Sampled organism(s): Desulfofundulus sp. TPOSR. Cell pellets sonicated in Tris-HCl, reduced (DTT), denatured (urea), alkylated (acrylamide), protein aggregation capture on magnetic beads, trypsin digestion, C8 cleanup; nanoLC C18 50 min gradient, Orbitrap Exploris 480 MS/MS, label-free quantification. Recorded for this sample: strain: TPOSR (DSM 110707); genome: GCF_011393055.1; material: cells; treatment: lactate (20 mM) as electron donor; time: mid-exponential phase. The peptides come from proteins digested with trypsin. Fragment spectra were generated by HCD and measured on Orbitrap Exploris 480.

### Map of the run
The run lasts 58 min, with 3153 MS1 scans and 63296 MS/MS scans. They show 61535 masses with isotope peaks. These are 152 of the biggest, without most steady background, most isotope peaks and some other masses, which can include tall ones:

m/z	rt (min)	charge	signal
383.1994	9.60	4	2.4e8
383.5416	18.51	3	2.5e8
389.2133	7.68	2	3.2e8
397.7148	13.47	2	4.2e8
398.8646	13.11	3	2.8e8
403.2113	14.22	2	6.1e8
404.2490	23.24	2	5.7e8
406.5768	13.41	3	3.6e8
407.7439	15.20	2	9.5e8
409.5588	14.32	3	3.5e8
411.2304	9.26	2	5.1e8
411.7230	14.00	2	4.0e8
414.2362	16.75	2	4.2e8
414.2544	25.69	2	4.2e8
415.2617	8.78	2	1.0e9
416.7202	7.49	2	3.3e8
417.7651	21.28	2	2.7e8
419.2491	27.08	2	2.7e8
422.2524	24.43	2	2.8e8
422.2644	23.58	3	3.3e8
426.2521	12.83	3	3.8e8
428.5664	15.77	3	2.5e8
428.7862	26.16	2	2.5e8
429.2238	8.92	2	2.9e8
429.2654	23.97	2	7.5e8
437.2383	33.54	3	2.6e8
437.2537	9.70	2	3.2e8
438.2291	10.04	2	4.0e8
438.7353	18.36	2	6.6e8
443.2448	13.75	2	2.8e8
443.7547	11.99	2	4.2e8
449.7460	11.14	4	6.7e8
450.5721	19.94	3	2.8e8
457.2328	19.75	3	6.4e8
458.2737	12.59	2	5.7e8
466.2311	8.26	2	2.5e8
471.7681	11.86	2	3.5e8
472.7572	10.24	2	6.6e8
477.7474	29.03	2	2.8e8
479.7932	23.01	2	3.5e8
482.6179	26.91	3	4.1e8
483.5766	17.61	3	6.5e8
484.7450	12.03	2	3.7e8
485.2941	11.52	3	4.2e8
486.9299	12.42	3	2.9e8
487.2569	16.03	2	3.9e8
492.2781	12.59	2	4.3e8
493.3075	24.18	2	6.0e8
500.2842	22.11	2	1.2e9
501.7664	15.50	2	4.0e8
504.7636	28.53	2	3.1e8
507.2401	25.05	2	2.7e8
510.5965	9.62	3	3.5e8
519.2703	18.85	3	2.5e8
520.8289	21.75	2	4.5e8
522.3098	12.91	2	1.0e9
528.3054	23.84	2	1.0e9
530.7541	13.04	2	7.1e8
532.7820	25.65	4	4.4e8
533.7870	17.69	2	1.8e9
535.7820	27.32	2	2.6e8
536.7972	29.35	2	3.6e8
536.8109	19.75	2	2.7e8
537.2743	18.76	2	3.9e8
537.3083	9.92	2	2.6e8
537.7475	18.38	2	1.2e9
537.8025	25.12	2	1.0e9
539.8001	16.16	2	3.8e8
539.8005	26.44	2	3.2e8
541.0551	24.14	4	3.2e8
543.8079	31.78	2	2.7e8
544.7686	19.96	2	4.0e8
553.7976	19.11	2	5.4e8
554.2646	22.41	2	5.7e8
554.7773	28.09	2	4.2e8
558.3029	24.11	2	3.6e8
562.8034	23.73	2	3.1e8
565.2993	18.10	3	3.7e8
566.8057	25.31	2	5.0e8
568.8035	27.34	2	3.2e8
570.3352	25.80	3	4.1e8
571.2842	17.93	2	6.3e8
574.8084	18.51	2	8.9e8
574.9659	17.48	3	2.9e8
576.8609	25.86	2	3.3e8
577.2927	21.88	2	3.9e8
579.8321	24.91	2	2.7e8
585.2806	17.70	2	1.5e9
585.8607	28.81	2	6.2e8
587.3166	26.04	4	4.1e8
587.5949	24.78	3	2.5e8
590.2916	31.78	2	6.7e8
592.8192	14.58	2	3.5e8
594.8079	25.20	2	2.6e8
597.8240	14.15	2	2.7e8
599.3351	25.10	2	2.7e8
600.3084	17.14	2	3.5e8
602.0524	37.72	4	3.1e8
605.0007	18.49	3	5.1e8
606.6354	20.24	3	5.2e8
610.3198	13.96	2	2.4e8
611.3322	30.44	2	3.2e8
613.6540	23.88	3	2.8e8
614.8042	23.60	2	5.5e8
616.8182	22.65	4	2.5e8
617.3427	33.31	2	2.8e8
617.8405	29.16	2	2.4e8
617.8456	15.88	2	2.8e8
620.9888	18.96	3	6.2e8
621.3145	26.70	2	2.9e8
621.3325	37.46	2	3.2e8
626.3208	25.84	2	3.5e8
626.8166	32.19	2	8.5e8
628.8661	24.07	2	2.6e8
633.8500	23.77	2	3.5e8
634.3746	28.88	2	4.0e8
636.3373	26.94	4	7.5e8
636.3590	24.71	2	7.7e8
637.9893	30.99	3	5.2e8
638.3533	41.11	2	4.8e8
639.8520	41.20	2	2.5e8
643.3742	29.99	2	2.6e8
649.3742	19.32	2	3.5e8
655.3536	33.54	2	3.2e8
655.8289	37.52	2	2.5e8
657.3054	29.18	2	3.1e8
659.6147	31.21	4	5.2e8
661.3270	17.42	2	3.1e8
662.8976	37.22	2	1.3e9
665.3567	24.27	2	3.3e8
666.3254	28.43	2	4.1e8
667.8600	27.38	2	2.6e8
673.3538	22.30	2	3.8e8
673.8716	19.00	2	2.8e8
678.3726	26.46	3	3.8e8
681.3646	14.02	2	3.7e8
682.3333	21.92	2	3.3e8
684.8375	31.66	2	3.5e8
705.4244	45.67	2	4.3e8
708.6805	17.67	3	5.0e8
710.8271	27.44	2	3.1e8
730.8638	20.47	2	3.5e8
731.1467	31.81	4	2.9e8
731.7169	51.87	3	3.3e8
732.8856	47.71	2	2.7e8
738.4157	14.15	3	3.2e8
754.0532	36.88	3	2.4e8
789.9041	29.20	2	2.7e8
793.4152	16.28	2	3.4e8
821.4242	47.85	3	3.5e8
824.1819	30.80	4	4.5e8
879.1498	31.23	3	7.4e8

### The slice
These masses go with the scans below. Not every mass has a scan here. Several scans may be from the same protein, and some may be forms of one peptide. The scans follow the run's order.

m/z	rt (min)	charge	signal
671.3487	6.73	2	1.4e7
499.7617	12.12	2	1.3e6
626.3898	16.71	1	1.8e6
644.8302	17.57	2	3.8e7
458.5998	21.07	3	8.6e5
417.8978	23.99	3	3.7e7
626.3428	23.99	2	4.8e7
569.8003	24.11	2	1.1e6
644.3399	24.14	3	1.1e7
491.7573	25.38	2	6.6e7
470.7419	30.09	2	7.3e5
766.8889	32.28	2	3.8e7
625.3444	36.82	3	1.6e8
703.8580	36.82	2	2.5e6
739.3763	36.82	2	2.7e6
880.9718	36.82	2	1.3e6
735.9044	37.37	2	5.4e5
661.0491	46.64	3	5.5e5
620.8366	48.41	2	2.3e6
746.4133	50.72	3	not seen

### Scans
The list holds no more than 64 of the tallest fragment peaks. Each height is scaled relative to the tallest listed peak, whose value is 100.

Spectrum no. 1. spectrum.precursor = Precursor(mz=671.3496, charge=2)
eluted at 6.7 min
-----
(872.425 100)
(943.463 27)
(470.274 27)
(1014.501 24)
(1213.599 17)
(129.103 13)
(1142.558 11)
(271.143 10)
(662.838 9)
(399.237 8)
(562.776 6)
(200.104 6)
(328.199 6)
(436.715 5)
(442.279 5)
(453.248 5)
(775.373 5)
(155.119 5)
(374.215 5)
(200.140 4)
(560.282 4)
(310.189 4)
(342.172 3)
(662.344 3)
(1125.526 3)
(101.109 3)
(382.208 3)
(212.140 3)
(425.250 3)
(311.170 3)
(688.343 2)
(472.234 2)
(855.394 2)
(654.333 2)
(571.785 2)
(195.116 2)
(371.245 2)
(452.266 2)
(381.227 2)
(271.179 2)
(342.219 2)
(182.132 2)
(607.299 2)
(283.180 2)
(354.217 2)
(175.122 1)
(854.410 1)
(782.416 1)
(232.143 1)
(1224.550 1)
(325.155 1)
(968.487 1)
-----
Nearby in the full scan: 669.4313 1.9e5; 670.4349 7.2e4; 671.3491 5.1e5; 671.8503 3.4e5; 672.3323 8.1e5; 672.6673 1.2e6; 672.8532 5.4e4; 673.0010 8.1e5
Peak annotations: -
First choice: not identified

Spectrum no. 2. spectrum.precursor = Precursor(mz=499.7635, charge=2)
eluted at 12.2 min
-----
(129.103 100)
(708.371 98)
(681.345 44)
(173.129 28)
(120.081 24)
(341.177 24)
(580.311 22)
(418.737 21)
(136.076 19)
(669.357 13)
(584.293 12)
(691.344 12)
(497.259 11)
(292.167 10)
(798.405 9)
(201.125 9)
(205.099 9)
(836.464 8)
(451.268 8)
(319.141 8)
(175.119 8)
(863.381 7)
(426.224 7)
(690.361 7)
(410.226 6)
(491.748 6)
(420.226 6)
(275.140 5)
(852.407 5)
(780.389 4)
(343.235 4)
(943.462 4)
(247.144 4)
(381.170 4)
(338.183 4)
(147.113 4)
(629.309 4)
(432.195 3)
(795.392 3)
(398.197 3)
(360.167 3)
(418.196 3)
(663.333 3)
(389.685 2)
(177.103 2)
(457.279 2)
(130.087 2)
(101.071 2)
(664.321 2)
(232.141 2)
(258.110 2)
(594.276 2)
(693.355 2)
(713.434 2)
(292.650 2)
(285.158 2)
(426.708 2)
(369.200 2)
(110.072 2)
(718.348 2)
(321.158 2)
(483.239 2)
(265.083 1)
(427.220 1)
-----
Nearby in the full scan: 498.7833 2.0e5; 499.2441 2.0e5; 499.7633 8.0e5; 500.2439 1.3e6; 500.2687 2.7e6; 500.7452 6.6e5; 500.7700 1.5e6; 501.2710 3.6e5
Peak annotations: 147.113 y1 +K, 343.235 y3 +PV, 457.279 y4 +N, 669.357 y6 +PD, 798.405 y7 +E, 201.125 b2 +TV, 427.220 b4 +EP, 852.407 b8, 129.103 y1-H2O, 130.087 y1-NH3, 780.389 y7-H2O, 173.129 a2
First choice: TVEPDNPVK (prob. 0.90)

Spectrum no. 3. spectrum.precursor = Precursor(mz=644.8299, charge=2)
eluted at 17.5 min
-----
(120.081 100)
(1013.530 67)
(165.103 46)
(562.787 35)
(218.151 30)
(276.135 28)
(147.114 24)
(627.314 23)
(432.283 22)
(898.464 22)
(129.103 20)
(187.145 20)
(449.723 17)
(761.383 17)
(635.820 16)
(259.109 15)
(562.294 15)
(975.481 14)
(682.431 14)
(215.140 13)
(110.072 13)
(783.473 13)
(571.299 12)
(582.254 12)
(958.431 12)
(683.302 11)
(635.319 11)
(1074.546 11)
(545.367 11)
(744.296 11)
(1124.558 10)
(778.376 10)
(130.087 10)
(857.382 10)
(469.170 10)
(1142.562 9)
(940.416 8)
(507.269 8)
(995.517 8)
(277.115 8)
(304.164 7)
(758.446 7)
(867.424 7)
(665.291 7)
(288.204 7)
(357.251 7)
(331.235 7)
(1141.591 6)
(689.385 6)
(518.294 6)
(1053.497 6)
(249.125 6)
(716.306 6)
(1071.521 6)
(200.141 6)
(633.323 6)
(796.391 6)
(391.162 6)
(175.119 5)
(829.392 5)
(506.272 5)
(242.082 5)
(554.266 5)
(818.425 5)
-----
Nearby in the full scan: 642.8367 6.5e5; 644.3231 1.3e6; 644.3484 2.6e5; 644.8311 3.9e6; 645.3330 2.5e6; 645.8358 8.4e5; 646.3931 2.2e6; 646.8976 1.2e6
Peak annotations: 147.114 y1 +K, 218.151 y2 +A, 331.235 y3 +I, 432.283 y4 +T, 545.367 y5 +I, 682.431 y6 +H, 783.473 y7 +T, 1013.530 y9 +DD, 507.269 y9^2, 1141.591 y10 +Q, 571.299 y10^2, 276.135 b2 +FQ, 391.162 b3 +D, 744.296 b6 +DTH, 857.382 b7 +I, 958.431 b8 +T, 1071.521 b9 +I, 1142.562 b10 +A, 129.103 y1-H2O, 130.087 y1-NH3, 200.141 y2-H2O, 995.517 y9-H2O, 562.294 y10-H2O^2, 562.787 y10-NH3^2, 259.109 b2-NH3, 940.416 b8-H2O, 1053.497 b9-H2O, 716.306 a6, 829.392 a7, 635.820 prec-H2O^2, 187.145 IT-CO internal, 215.140 IT internal, 469.170 DDTH internal, 110.072 immonium H, 120.081 immonium F
First choice: FQDDTHITIAK (prob. 0.90)

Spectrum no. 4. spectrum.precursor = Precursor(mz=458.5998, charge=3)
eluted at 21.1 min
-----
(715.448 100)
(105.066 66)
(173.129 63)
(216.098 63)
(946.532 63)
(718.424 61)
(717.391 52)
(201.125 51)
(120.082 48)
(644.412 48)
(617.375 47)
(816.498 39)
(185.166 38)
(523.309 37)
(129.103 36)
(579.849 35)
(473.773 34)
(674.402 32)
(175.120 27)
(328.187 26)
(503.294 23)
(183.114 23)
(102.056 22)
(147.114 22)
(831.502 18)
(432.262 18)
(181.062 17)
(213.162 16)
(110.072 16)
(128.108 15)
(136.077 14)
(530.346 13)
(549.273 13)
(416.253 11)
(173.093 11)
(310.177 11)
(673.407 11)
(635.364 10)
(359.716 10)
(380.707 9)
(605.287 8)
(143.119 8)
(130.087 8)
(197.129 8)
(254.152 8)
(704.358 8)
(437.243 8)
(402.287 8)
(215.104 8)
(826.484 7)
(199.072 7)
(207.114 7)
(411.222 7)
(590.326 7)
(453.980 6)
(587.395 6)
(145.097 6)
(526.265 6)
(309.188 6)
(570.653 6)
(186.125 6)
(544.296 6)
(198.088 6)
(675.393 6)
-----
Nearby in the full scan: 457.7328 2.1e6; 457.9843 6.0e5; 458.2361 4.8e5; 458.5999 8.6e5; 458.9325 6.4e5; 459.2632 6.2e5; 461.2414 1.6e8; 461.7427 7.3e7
Peak annotations: 147.114 y1 +K, 402.287 y3 +VR, 530.346 y4 +Q, 617.375 y5 +S, 309.188 y5^2, 718.424 y6 +T, 359.716 y6^2, 831.502 y7 +I, 416.253 y7^2, 946.532 y8 +D, 473.773 y8^2, 523.309 y9^2 +V, 579.849 y10^2 +L, 216.098 b2 +SQ, 129.103 y1-H2O, 130.087 y1-NH3, 635.364 y11-NH3^2, 198.088 b2-H2O, 199.072 b2-NH3, 411.222 b4-NH3, 328.187 LVD internal
First choice: SQLVDITSQVRK (prob. 0.99)

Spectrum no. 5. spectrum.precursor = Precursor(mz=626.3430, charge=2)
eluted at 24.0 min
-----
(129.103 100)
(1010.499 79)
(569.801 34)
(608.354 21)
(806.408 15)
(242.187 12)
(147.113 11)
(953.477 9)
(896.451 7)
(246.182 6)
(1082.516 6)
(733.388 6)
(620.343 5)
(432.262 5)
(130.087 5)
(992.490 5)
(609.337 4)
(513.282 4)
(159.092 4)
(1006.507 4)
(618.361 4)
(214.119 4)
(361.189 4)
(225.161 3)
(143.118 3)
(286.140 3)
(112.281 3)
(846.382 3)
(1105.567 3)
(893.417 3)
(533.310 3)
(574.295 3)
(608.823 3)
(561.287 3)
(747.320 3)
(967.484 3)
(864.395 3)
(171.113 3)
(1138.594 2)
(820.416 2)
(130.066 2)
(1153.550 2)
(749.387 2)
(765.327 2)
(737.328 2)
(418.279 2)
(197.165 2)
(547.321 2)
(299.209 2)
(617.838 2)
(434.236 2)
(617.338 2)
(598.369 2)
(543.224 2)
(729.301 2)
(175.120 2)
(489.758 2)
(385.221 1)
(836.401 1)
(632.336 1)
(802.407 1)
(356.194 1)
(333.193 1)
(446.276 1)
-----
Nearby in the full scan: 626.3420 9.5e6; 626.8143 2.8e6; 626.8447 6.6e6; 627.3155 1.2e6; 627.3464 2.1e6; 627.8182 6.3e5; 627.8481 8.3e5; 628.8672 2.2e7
Peak annotations: 147.113 y1 +K, 246.182 y2 +V, 432.262 y3 +W, 533.310 y4 +T, 620.343 y5 +S, 749.387 y6 +E, 806.408 y7 +G, 953.477 y8 +F, 1010.499 y9 +G, 1138.594 y10 +K, 569.801 y10^2, 242.187 b2 +LK, 299.209 b3 +G, 446.276 b4 +F, 820.416 b8, 1006.507 b9 +W, 1105.567 b10 +V, 129.103 y1-H2O, 130.087 y1-NH3, 992.490 y9-H2O, 561.287 y10-NH3^2, 225.161 b2-NH3, 802.407 b8-H2O, 617.338 prec-H2O^2, 333.193 KGF internal, 159.092 immonium W, 617.838 prec-H2O^2 M+1
First choice: LKGFGESTWVK (prob. 0.99)

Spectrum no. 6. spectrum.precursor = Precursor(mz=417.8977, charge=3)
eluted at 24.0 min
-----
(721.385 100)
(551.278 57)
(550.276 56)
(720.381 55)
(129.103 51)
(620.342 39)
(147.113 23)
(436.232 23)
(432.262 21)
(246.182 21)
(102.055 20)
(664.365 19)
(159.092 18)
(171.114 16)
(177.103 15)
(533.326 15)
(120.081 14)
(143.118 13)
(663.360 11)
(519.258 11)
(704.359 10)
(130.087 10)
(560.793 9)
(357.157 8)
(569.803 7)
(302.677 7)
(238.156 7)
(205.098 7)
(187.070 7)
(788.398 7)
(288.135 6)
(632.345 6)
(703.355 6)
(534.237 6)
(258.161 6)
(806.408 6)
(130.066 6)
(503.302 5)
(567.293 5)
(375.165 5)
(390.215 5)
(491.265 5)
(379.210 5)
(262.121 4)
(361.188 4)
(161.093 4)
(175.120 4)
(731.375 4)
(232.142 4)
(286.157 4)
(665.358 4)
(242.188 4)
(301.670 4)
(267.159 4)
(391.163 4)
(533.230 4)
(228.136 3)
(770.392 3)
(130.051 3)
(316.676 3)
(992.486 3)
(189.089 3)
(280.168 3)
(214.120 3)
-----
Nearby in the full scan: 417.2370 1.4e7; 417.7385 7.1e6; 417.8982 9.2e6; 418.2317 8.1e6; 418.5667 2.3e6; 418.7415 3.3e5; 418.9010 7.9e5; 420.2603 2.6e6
Same neutral mass as scan 5, in a different charge state and at about the same time. Shared peaks include that scan's b2, y1, y2, y3, y5, y7 and y10^2.
Peak annotations: 147.113 y1 +K, 246.182 y2 +V, 432.262 y3 +W, 267.159 y4^2 +T, 620.342 y5 +S, 806.408 y7 +GE, 569.803 y10^2 +KGF, 242.188 b2 +LK, 503.302 b5 +GFG, 632.345 b6 +E, 316.676 b6^2, 129.103 y1-H2O, 130.087 y1-NH3, 301.670 y5-H2O^2, 731.375 y6-H2O, 788.398 y7-H2O, 992.486 y9-H2O, 560.793 y10-H2O^2, 262.121 GFG internal, 357.157 STW-H2O internal, 375.165 STW internal, 390.215 KGFG internal, 391.163 GFGE internal, 102.055 immonium E, 120.081 immonium F, 159.092 immonium W
First choice: LKGFGESTWVK (prob. 0.99)
Probably mixed in: IGINGFGR [z=2] - 171.114 b2, 175.120 y1, 232.142 y2, 379.210 y3, 436.232 y4, 550.276 y5, 663.360 y6, 720.381 y7

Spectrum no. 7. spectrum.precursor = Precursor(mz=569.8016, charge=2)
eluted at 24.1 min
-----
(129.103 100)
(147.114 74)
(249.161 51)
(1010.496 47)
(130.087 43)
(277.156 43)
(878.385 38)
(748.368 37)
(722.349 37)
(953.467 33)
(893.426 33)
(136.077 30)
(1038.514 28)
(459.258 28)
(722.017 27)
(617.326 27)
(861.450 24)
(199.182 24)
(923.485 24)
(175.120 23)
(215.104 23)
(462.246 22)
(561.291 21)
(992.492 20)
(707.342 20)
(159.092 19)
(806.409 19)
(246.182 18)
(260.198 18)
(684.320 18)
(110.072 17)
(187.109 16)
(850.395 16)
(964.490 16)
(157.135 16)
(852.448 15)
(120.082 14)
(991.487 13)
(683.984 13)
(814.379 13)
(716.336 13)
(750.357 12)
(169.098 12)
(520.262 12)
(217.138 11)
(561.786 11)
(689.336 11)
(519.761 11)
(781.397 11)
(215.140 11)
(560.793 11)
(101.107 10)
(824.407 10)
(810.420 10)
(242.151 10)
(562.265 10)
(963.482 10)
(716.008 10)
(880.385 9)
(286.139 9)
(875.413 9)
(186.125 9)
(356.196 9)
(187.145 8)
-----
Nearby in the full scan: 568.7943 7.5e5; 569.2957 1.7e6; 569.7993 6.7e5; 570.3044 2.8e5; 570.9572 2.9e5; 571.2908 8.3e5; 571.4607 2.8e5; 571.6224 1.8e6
Relative to scan 6, the neutral mass is about 113.08 Da lighter. Shared peaks include that scan's y1, y2 and y7.
Peak annotations: 147.114 y1 +K, 246.182 y2 +V, 806.409 y7, 953.467 y8 +F, 1010.496 y9 +G, 186.125 b2 +KG, 707.342 b7, 893.426 b8 +W, 992.492 b9 +V, 129.103 y1-H2O, 130.087 y1-NH3, 169.098 b2-NH3, 689.336 b7-H2O, 875.413 b8-H2O, 101.107 a1, 964.490 a9, 560.793 prec-H2O^2, 561.291 prec-NH3^2, 120.082 immonium F, 159.092 immonium W
First choice: KGFGESTWVK (prob. 0.99)

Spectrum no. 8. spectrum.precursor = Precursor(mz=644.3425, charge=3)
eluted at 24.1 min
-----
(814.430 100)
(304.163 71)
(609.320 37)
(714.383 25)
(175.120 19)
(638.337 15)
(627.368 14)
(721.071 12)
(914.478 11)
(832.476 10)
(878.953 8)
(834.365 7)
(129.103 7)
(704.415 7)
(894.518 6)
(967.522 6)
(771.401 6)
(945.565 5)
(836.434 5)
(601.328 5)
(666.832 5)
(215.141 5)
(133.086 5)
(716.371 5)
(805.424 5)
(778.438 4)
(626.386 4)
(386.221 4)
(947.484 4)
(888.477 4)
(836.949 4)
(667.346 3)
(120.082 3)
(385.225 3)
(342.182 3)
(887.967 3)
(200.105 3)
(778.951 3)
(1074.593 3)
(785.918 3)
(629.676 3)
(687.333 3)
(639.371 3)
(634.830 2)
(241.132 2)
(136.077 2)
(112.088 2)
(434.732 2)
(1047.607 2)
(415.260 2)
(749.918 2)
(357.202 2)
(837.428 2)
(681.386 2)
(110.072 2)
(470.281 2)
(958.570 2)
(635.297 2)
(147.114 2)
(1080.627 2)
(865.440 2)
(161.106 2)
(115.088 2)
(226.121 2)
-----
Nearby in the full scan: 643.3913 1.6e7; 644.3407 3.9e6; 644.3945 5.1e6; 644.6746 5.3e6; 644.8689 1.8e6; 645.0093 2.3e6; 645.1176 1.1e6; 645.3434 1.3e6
Peak annotations: 175.120 y1 +R, 304.163 y2 +E, 609.320 y10^2, 666.832 y11^2 +D, 716.371 y12^2 +V, 601.328 y15^3 +LTR, 714.383 b6, 771.401 b7 +G, 434.732 b8^2 +P, 967.522 b9 +V, 814.430 b14^2, 878.953 b15^2 +E, 836.434 y14-NH3^2, 805.424 b14-H2O^2, 215.141 a2, 638.337 prec-H2O^3, 112.088 immonium R-NH3, 120.082 immonium F
First choice: ELTRVDGPVIFREDER (prob. 0.99)

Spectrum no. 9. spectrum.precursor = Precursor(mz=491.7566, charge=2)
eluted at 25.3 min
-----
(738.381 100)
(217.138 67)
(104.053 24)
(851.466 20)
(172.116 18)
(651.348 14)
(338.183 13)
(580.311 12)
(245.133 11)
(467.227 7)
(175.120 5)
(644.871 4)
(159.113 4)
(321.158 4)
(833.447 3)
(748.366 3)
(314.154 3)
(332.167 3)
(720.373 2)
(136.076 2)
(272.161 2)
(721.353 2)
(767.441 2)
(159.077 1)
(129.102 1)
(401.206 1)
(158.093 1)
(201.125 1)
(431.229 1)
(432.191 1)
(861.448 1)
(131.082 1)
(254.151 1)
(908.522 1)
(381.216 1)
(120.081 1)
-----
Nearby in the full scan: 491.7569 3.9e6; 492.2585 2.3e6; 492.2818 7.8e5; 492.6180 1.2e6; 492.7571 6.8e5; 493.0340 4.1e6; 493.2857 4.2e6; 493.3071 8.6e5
Peak annotations: 175.120 y1 +R, 338.183 y2 +Y, 467.227 y3 +E, 580.311 y4 +L, 651.348 y5 +A, 738.381 y6 +S, 851.466 y7 +L, 245.133 b2 +ML, 332.167 b3 +S, 158.093 y1-NH3, 321.158 y2-NH3, 720.373 y6-H2O, 721.353 y6-NH3, 833.447 y7-H2O, 314.154 b3-H2O, 217.138 a2, 131.082 SA-CO internal, 159.077 SA internal, 201.125 LS internal, 254.151 LSA-H2O internal, 272.161 LSA internal, 401.206 SALE internal, 104.053 immonium M, 136.076 immonium Y
First choice: MLSALEYR (prob. 0.99)

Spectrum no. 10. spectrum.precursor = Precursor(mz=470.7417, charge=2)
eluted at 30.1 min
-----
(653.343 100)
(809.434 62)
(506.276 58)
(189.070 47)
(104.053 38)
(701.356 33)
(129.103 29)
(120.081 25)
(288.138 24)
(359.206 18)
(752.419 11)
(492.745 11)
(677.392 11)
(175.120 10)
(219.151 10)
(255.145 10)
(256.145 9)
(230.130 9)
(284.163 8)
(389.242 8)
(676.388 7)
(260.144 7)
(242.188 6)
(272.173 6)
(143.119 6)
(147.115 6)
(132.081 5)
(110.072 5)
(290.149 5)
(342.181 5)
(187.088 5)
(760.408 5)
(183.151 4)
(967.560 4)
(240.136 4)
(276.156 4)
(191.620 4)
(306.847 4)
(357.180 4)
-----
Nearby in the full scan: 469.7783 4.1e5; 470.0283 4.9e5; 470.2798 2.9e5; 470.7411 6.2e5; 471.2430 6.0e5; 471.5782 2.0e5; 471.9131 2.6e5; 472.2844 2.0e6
Peak annotations: 175.120 y1 +R, 272.173 y2 +P, 359.206 y3 +S, 506.276 y4 +F, 653.343 y5 +F, 752.419 y6 +V, 809.434 y7 +G, 189.070 b2 +MG, 288.138 b3 +V, 255.145 y2-NH3, 342.181 y3-NH3, 260.144 a3, 104.053 immonium M, 120.081 immonium F
First choice: MGVFFSPR (prob. 0.99)

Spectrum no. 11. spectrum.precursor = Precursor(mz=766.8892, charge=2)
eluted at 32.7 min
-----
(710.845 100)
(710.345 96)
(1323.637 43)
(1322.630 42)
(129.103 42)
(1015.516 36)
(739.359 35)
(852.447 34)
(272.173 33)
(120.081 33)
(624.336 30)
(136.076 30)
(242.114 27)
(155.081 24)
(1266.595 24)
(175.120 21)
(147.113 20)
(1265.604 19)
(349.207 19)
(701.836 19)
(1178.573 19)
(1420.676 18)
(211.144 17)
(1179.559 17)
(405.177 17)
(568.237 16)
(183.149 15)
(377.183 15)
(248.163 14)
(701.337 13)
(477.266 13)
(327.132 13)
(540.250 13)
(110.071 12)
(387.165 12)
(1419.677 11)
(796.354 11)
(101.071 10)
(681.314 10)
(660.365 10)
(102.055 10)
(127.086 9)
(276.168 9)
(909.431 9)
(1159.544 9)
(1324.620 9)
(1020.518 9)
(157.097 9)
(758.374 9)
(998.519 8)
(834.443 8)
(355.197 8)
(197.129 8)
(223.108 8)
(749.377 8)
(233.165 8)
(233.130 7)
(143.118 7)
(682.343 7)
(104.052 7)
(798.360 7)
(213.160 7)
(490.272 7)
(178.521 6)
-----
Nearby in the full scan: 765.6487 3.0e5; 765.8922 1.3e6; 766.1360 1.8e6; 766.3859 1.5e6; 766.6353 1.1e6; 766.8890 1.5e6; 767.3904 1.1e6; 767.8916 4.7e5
Peak annotations: 147.113 y1 +K, 248.163 y2 +T, 349.207 y3 +T, 477.266 y4 +Q, 624.336 y5 +F, 739.359 y6 +D, 852.447 y7 +L, 1015.516 y8 +Y, 1178.573 y9 +Y, 1265.604 y10 +S, 1322.630 y11 +G, 1419.677 y12 +P, 710.345 y12^2, 211.144 b2 +IP, 355.197 b4 +GS, 681.314 b6 +YY, 909.431 b8 +LD, 129.103 y1-H2O, 834.443 y7-H2O, 701.337 y12-H2O^2, 701.836 y12-NH3^2, 183.149 a2, 758.374 prec-NH3^2, 127.086 PG-CO internal, 155.081 PG internal, 242.114 PGS internal, 327.132 YY internal, 377.183 FQT internal, 405.177 PGSY internal, 568.237 PGSYY internal, 101.071 immonium Q, 120.081 immonium F, 136.076 immonium Y, 710.845 y12^2 M+1, 1323.637 y11 M+1, 1420.676 y12 M+1
First choice: IPGSYYLDFQTTK (prob. 0.99)

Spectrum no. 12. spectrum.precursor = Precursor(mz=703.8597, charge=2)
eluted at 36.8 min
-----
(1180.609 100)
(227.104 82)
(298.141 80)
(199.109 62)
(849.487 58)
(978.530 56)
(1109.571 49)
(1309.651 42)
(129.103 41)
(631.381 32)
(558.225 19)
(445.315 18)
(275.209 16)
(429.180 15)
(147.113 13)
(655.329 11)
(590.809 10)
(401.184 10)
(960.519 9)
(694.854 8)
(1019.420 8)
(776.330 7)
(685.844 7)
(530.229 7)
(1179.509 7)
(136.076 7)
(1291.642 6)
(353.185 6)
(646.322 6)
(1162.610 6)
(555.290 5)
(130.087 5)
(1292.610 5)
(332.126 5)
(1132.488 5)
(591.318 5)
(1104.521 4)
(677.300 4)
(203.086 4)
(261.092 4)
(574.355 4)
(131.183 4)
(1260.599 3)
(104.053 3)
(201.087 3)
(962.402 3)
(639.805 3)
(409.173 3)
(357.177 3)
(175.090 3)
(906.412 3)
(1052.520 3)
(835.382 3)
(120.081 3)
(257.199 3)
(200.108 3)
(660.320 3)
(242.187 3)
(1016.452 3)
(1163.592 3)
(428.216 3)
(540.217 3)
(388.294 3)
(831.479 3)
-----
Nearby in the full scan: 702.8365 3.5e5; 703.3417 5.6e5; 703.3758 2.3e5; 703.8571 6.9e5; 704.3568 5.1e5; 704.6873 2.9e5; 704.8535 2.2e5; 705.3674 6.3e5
Peak annotations: 147.113 y1 +K, 275.209 y2 +K, 388.294 y3 +L, 445.315 y4 +G, 574.355 y5 +E, 631.381 y6 +G, 849.487 y8 +FA, 978.530 y9 +E, 1109.571 y10 +M, 555.290 y10^2, 1180.609 y11 +A, 590.809 y11^2, 1309.651 y12 +E, 655.329 y12^2, 227.104 b2 +PE, 298.141 b3 +A, 429.180 b4 +M, 558.225 b5 +E, 776.330 b7 +FA, 962.402 b9 +GE, 1019.420 b10 +G, 1260.599 b12 +LK, 129.103 y1-H2O, 130.087 y1-NH3, 257.199 y2-H2O, 831.479 y8-H2O, 960.519 y9-H2O, 1163.592 y11-NH3, 1291.642 y12-H2O, 646.322 y12-H2O^2, 540.217 b5-H2O, 199.109 a2, 401.184 a4, 530.229 a5, 694.854 prec-H2O^2, 175.090 AM-CO internal, 201.087 EA internal, 203.086 AM internal, 242.187 LK internal, 261.092 ME internal, 332.126 EAM internal, 357.177 GEGL internal, 104.053 immonium M, 120.081 immonium F
First choice: PEAMEFAGEGLKK (prob. 0.99)

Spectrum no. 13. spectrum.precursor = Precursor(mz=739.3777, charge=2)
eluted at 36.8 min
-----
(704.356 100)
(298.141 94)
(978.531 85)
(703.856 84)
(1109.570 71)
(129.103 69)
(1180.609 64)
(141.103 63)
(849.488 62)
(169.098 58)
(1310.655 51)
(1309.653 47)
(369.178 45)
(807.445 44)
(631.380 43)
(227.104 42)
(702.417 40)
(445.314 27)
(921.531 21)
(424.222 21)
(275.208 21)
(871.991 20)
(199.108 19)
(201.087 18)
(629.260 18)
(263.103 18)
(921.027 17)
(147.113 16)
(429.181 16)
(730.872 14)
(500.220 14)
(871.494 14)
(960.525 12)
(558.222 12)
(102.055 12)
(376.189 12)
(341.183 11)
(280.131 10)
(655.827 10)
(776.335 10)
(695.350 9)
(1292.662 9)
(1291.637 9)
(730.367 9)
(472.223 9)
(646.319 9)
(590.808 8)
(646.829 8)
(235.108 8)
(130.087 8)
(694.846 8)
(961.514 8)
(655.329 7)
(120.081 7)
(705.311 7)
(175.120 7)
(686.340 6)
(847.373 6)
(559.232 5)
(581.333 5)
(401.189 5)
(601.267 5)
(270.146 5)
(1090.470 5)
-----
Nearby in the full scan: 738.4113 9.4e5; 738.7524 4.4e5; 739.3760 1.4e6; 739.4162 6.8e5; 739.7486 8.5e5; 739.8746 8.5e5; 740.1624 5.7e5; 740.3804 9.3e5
Relative to scan 12, the neutral mass is about 71.04 Da heavier. The two peak together, so the shorter may have broken off the longer in the ion source. Recurring here: that scan's y6, y8, y9, y10, y11, y11^2, y12 and y12^2. Moved by the same mass: that scan's b2 to 298.141 (b3 here), b3 to 369.178 (b4 here), b4 to 500.220 (b5 here), b5 to 629.260 (b6 here), b7 to 847.373 (b8 here).
Peak annotations: 147.113 y1 +K, 275.208 y2 +K, 445.314 y4 +GL, 631.380 y6 +GE, 702.417 y7 +A, 849.488 y8 +F, 978.531 y9 +E, 1109.570 y10 +M, 1180.609 y11 +A, 590.808 y11^2, 1309.653 y12 +E, 655.329 y12^2, 703.856 y13^2 +P, 169.098 b2 +AP, 298.141 b3 +E, 369.178 b4 +A, 500.220 b5 +M, 629.260 b6 +E, 776.335 b7 +F, 847.373 b8 +A, 129.103 y1-H2O, 130.087 y1-NH3, 960.525 y9-H2O, 1291.637 y12-H2O, 646.319 y12-H2O^2, 694.846 y13-H2O^2, 280.131 b3-H2O, 141.103 a2, 270.146 a3, 341.183 a4, 472.223 a5, 601.267 a6, 730.367 prec-H2O^2, 199.108 PE-CO internal, 201.087 EA internal, 227.104 PE internal, 429.181 PEAM internal, 558.222 PEAME internal, 102.055 immonium E, 120.081 immonium F, 655.827 y12^2 M+1, 695.350 y13-H2O^2 M+1, 704.356 y13^2 M+1, 730.872 prec-H2O^2 M+1, 1310.655 y12 M+1
First choice: APEAMEFAGEGLKK (prob. 0.99)

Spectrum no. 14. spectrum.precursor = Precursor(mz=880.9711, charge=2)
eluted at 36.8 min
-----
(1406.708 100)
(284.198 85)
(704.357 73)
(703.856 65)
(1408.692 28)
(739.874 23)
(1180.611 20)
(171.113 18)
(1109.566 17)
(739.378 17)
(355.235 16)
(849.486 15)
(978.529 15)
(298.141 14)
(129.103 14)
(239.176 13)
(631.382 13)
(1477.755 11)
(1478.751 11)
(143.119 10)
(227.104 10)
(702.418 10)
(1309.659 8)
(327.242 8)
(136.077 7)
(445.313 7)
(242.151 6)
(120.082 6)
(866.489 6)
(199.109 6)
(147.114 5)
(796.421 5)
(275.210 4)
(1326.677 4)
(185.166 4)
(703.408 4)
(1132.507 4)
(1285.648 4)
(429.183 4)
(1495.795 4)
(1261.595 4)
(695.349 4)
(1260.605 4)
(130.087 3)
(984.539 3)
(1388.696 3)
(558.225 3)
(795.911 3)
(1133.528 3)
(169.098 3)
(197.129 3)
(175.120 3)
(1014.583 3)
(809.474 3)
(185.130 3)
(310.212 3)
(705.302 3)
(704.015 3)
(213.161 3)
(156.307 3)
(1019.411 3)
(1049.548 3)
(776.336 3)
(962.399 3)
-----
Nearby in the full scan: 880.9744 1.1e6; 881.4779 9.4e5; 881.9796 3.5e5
Compared with scan 13, this peptide measures about 283.19 Da heavier. The two peak together, so the shorter may have broken off the longer in the ion source. The peaks in common include scan 13's y6, y7, y8, y9, y10, y11, y12 and y13^2.
Peak annotations: 147.114 y1 +K, 275.210 y2 +K, 445.313 y4 +GL, 631.382 y6 +GE, 702.418 y7 +A, 849.486 y8 +F, 978.529 y9 +E, 1109.566 y10 +M, 1180.611 y11 +A, 1309.659 y12 +E, 1406.708 y13 +P, 703.856 y13^2, 1477.755 y14 +A, 739.378 y14^2, 795.911 y15^2 +L, 171.113 b2 +GL, 284.198 b3 +L, 355.235 b4 +A, 129.103 y1-H2O, 130.087 y1-NH3, 1388.696 y13-H2O, 695.349 y13-NH3^2, 143.119 a2, 327.242 a4, 169.098 AP internal, 185.130 LA internal, 199.109 PE-CO internal, 227.104 PE internal, 298.141 APE internal, 429.183 PEAM internal, 558.225 PEAME internal, 120.082 immonium F, 704.357 y13^2 M+1, 739.874 y14^2 M+1, 1478.751 y14 M+1
First choice: GLLAPEAMEFAGEGLKK (prob. 0.99)

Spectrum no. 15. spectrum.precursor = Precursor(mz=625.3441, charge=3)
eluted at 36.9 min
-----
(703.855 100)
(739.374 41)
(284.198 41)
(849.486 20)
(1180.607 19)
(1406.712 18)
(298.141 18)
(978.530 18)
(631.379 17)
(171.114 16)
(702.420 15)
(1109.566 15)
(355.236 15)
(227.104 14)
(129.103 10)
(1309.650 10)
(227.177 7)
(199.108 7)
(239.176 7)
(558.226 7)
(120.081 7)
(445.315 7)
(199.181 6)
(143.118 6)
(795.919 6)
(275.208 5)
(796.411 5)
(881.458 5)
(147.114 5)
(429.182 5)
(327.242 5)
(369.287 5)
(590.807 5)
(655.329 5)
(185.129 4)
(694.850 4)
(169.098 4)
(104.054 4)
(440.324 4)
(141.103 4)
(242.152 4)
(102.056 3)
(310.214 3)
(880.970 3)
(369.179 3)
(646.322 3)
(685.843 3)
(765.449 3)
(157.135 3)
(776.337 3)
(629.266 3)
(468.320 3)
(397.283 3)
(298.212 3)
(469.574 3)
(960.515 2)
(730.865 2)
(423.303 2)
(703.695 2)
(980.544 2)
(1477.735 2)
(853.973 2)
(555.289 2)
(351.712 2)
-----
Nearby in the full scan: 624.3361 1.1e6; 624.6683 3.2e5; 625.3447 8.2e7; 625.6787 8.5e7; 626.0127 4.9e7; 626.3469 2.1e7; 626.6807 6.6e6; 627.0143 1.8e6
Relative to scan 14, the neutral mass is about 113.08 Da heavier. The two peak together, so the shorter may have broken off the longer in the ion source. Shared peaks include scan 14's y10, y11, y12, y13, y13^2, y14, y14^2 and y15^2. Moved by the same mass: that scan's b2 to 284.198 (b3 here), b3 to 397.283 (b4 here), b4 to 468.320 (b5 here).
Peak annotations: 147.114 y1 +K, 275.208 y2 +K, 445.315 y4 +GL, 631.379 y6 +GE, 702.420 y7 +A, 351.712 y7^2, 849.486 y8 +F, 978.530 y9 +E, 1109.566 y10 +M, 555.289 y10^2, 1180.607 y11 +A, 590.807 y11^2, 1309.650 y12 +E, 655.329 y12^2, 1406.712 y13 +P, 703.855 y13^2, 1477.735 y14 +A, 739.374 y14^2, 795.919 y15^2 +L, 880.970 y17^2 +GL, 171.114 b2 +LG, 284.198 b3 +L, 397.283 b4 +L, 468.320 b5 +A, 765.449 b8 +PEA, 129.103 y1-H2O, 960.515 y9-H2O, 646.322 y12-H2O^2, 694.850 y13-H2O^2, 730.865 y14-NH3^2, 143.118 a2, 369.287 a4, 440.324 a5, 141.103 AP-CO internal, 157.135 LA-CO internal, 169.098 AP internal, 185.129 LA internal, 199.108 PE-CO internal, 199.181 LL-CO internal, 227.104 PE internal, 227.177 LL internal, 298.141 APE internal, 298.212 LLA internal, 355.236 GLLA internal, 369.179 APEA internal, 429.182 PEAM internal, 558.226 PEAME internal, 102.056 immonium E, 104.054 immonium M, 120.081 immonium F
First choice: LGLLAPEAMEFAGEGLKK (prob. 0.99)

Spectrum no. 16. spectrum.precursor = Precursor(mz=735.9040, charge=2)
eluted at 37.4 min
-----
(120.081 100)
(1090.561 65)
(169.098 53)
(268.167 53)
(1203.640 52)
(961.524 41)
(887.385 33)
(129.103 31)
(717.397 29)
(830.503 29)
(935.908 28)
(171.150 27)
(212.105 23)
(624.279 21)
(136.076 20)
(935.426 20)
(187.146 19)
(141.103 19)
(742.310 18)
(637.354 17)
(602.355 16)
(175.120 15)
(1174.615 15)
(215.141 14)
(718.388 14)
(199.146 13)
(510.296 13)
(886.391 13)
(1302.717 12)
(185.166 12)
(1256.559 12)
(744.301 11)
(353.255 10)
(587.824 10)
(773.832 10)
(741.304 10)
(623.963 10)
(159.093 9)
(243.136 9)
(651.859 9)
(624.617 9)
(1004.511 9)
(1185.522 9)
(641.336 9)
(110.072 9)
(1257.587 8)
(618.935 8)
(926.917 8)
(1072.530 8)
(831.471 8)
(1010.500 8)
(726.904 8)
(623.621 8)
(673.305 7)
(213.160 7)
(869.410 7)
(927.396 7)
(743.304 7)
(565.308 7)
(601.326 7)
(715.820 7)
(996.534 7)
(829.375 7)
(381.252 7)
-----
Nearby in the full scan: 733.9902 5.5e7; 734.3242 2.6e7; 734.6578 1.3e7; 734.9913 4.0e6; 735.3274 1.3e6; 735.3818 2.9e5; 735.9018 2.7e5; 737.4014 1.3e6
Peak annotations: 175.120 y1 +R, 717.397 y6, 961.524 y8 +MI, 1090.561 y9 +E, 1203.640 y10 +L, 1302.717 y11 +V, 651.859 y11^2, 169.098 b2 +PA, 268.167 b3 +V, 381.252 b4 +L, 510.296 b5 +E, 641.336 b6 +M, 141.103 a2, 353.255 a4, 726.904 prec-H2O^2
First choice: PAVLEMIDVAKER (prob. 0.99)

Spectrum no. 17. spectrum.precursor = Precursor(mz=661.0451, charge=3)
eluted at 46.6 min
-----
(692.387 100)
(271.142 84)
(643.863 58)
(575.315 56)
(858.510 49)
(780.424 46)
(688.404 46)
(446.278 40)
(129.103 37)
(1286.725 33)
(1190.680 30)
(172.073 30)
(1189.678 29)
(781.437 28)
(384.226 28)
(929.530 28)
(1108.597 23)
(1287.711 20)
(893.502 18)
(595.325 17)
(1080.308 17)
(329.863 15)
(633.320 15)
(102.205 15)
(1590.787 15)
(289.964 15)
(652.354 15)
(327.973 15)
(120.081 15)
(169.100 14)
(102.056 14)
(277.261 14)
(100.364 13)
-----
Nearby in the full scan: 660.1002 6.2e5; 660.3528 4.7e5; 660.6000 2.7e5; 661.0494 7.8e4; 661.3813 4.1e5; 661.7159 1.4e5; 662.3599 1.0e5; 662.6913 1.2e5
Peak annotations: 446.278 y4, 575.315 y5 +E, 688.404 y6 +L, 858.510 y8 +GI, 1189.678 y11 +PYA, 1286.725 y12 +P, 643.863 y12^2, 692.387 y13^2 +P, 172.073 b2 +NG, 271.142 b3 +V, 384.226 b4 +L, 102.056 immonium E, 1190.680 y11 M+1
First choice: NGVLITPPPYAGILEGITR (prob. 0.99)

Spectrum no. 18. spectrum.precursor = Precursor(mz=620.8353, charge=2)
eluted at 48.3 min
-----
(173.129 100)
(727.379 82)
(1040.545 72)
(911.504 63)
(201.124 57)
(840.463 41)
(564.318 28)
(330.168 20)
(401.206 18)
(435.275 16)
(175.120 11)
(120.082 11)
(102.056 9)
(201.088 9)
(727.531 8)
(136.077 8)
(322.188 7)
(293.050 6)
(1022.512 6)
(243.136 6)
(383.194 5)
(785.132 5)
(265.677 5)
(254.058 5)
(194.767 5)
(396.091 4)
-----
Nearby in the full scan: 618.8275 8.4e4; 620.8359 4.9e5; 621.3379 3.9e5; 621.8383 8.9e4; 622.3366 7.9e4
Peak annotations: 175.120 y1 +R, 322.188 y2 +F, 435.275 y3 +L, 564.318 y4 +E, 727.379 y5 +Y, 840.463 y6 +L, 911.504 y7 +A, 1040.545 y8 +E, 201.124 b2 +SL, 330.168 b3 +E, 401.206 b4 +A, 383.194 b4-H2O, 173.129 a2, 201.088 EA internal, 243.136 LE internal, 102.056 immonium E, 120.082 immonium F, 136.077 immonium Y
First choice: SLEALYELFR (prob. 0.99)

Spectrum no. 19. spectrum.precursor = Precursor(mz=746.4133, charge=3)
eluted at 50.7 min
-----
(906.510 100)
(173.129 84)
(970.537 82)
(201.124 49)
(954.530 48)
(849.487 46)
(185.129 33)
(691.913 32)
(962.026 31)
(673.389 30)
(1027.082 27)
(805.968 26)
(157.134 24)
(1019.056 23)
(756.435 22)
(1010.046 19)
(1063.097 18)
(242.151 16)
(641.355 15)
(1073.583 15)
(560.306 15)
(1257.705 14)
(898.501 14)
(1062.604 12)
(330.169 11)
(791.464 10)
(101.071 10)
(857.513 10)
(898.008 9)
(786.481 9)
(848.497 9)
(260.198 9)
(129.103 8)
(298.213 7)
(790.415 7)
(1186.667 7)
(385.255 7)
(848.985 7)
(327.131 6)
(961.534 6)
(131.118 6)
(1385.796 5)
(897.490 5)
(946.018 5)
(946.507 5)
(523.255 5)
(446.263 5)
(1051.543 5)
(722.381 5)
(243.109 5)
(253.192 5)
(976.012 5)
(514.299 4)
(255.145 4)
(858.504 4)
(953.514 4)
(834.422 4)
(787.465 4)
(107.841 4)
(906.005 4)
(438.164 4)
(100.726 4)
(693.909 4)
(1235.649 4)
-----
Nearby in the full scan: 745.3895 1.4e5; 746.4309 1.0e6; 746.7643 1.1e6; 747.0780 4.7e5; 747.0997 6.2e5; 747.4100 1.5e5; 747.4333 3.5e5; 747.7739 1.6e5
Peak annotations: 260.198 y2 +LK, 446.263 y4 +GE, 560.306 y5 +N, 673.389 y6 +L, 786.481 y7 +I, 857.513 y8 +A, 1073.583 y10 +TD, 1186.667 y11 +L, 1257.705 y12 +A, 1385.796 y13 +K, 791.464 y15^2 +PV, 848.497 y16^2 +N, 906.005 y17^2 +D, 954.530 y18^2 +P, 1019.056 y19^2 +E, 201.124 b2 +TV, 330.169 b3 +E, 1051.543 b10, 129.103 y1-H2O, 897.490 y17-NH3^2, 946.018 y18-NH3^2, 1010.046 y19-H2O^2, 173.129 a2, 298.213 AIL internal, 327.131 PDN internal, 523.255 PDNPV internal
First choice: TVEPDNPVKALTDAILNGELK (prob. 0.90)

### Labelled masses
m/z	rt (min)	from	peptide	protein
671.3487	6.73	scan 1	no label	-
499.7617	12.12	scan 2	TVEPDNPVK	Carbon monoxide dehydrogenase (A0A1M6DNM0)
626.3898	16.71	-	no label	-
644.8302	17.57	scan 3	FQDDTHITIAK	Carbon monoxide dehydrogenase (A0A1M6DNM0)
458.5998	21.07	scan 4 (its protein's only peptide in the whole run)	SQLVDITSQVRK	Secondary thiamine-phosphate synthase enzyme (A0A1M6L7W2) (rests on one peptide)
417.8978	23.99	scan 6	LKGFGESTWVK	Carbon monoxide dehydrogenase (A0A1M6DNM0)
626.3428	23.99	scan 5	LKGFGESTWVK	Carbon monoxide dehydrogenase (A0A1M6DNM0)
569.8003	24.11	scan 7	KGFGESTWVK	Carbon monoxide dehydrogenase (A0A1M6DNM0)
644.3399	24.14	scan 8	ELTRVDGPVIFREDER	ilvE
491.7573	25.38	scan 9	MLSALEYR	Carbon monoxide dehydrogenase (A0A1M6DNM0)
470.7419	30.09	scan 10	MGVFFSPR	Copper amine oxidase N-terminal domain-containing protein (A0A1M6FI47)
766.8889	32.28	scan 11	IPGSYYLDFQTTK	Carbon monoxide dehydrogenase (A0A1M6DNM0)
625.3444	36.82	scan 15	LGLLAPEAMEFAGEGLKK	Carbon monoxide dehydrogenase (A0A1M6DNM0)
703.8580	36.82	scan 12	PEAMEFAGEGLKK	Carbon monoxide dehydrogenase (A0A1M6DNM0)
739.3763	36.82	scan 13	APEAMEFAGEGLKK	Carbon monoxide dehydrogenase (A0A1M6DNM0)
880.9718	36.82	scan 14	GLLAPEAMEFAGEGLKK	Carbon monoxide dehydrogenase (A0A1M6DNM0)
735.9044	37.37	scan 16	PAVLEMIDVAKER	Carbon monoxide dehydrogenase (A0A1M6DNM0)
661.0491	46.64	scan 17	NGVLITPPPYAGILEGITR	ilvE
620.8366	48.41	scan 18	SLEALYELFR	Carbon monoxide dehydrogenase (A0A1M6DNM0)
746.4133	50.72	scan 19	TVEPDNPVKALTDAILNGELK	Carbon monoxide dehydrogenase (A0A1M6DNM0)

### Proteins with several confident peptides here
- Scans 2, 3, 5, 6, 7, 9, 11, 12, 13, 14, 15, 16, 18 and 19: 13 peptides of Carbon monoxide dehydrogenase (SAMN02745219_00985, A0A1M6DNM0, Desulfofundulus thermosubterraneus). These scans cover residues 31-43, 177-187, 380-392, 430-460, 474-484, 506-523 and 642-649 of its 671 residues.
- Scans 8 and 17: 2 peptides of Branched-chain-amino-acid aminotransferase (ilvE, A0A1M6E5K7, Desulfofundulus thermosubterraneus). These scans cover residues 195-213 and 281-296 of its 302 residues.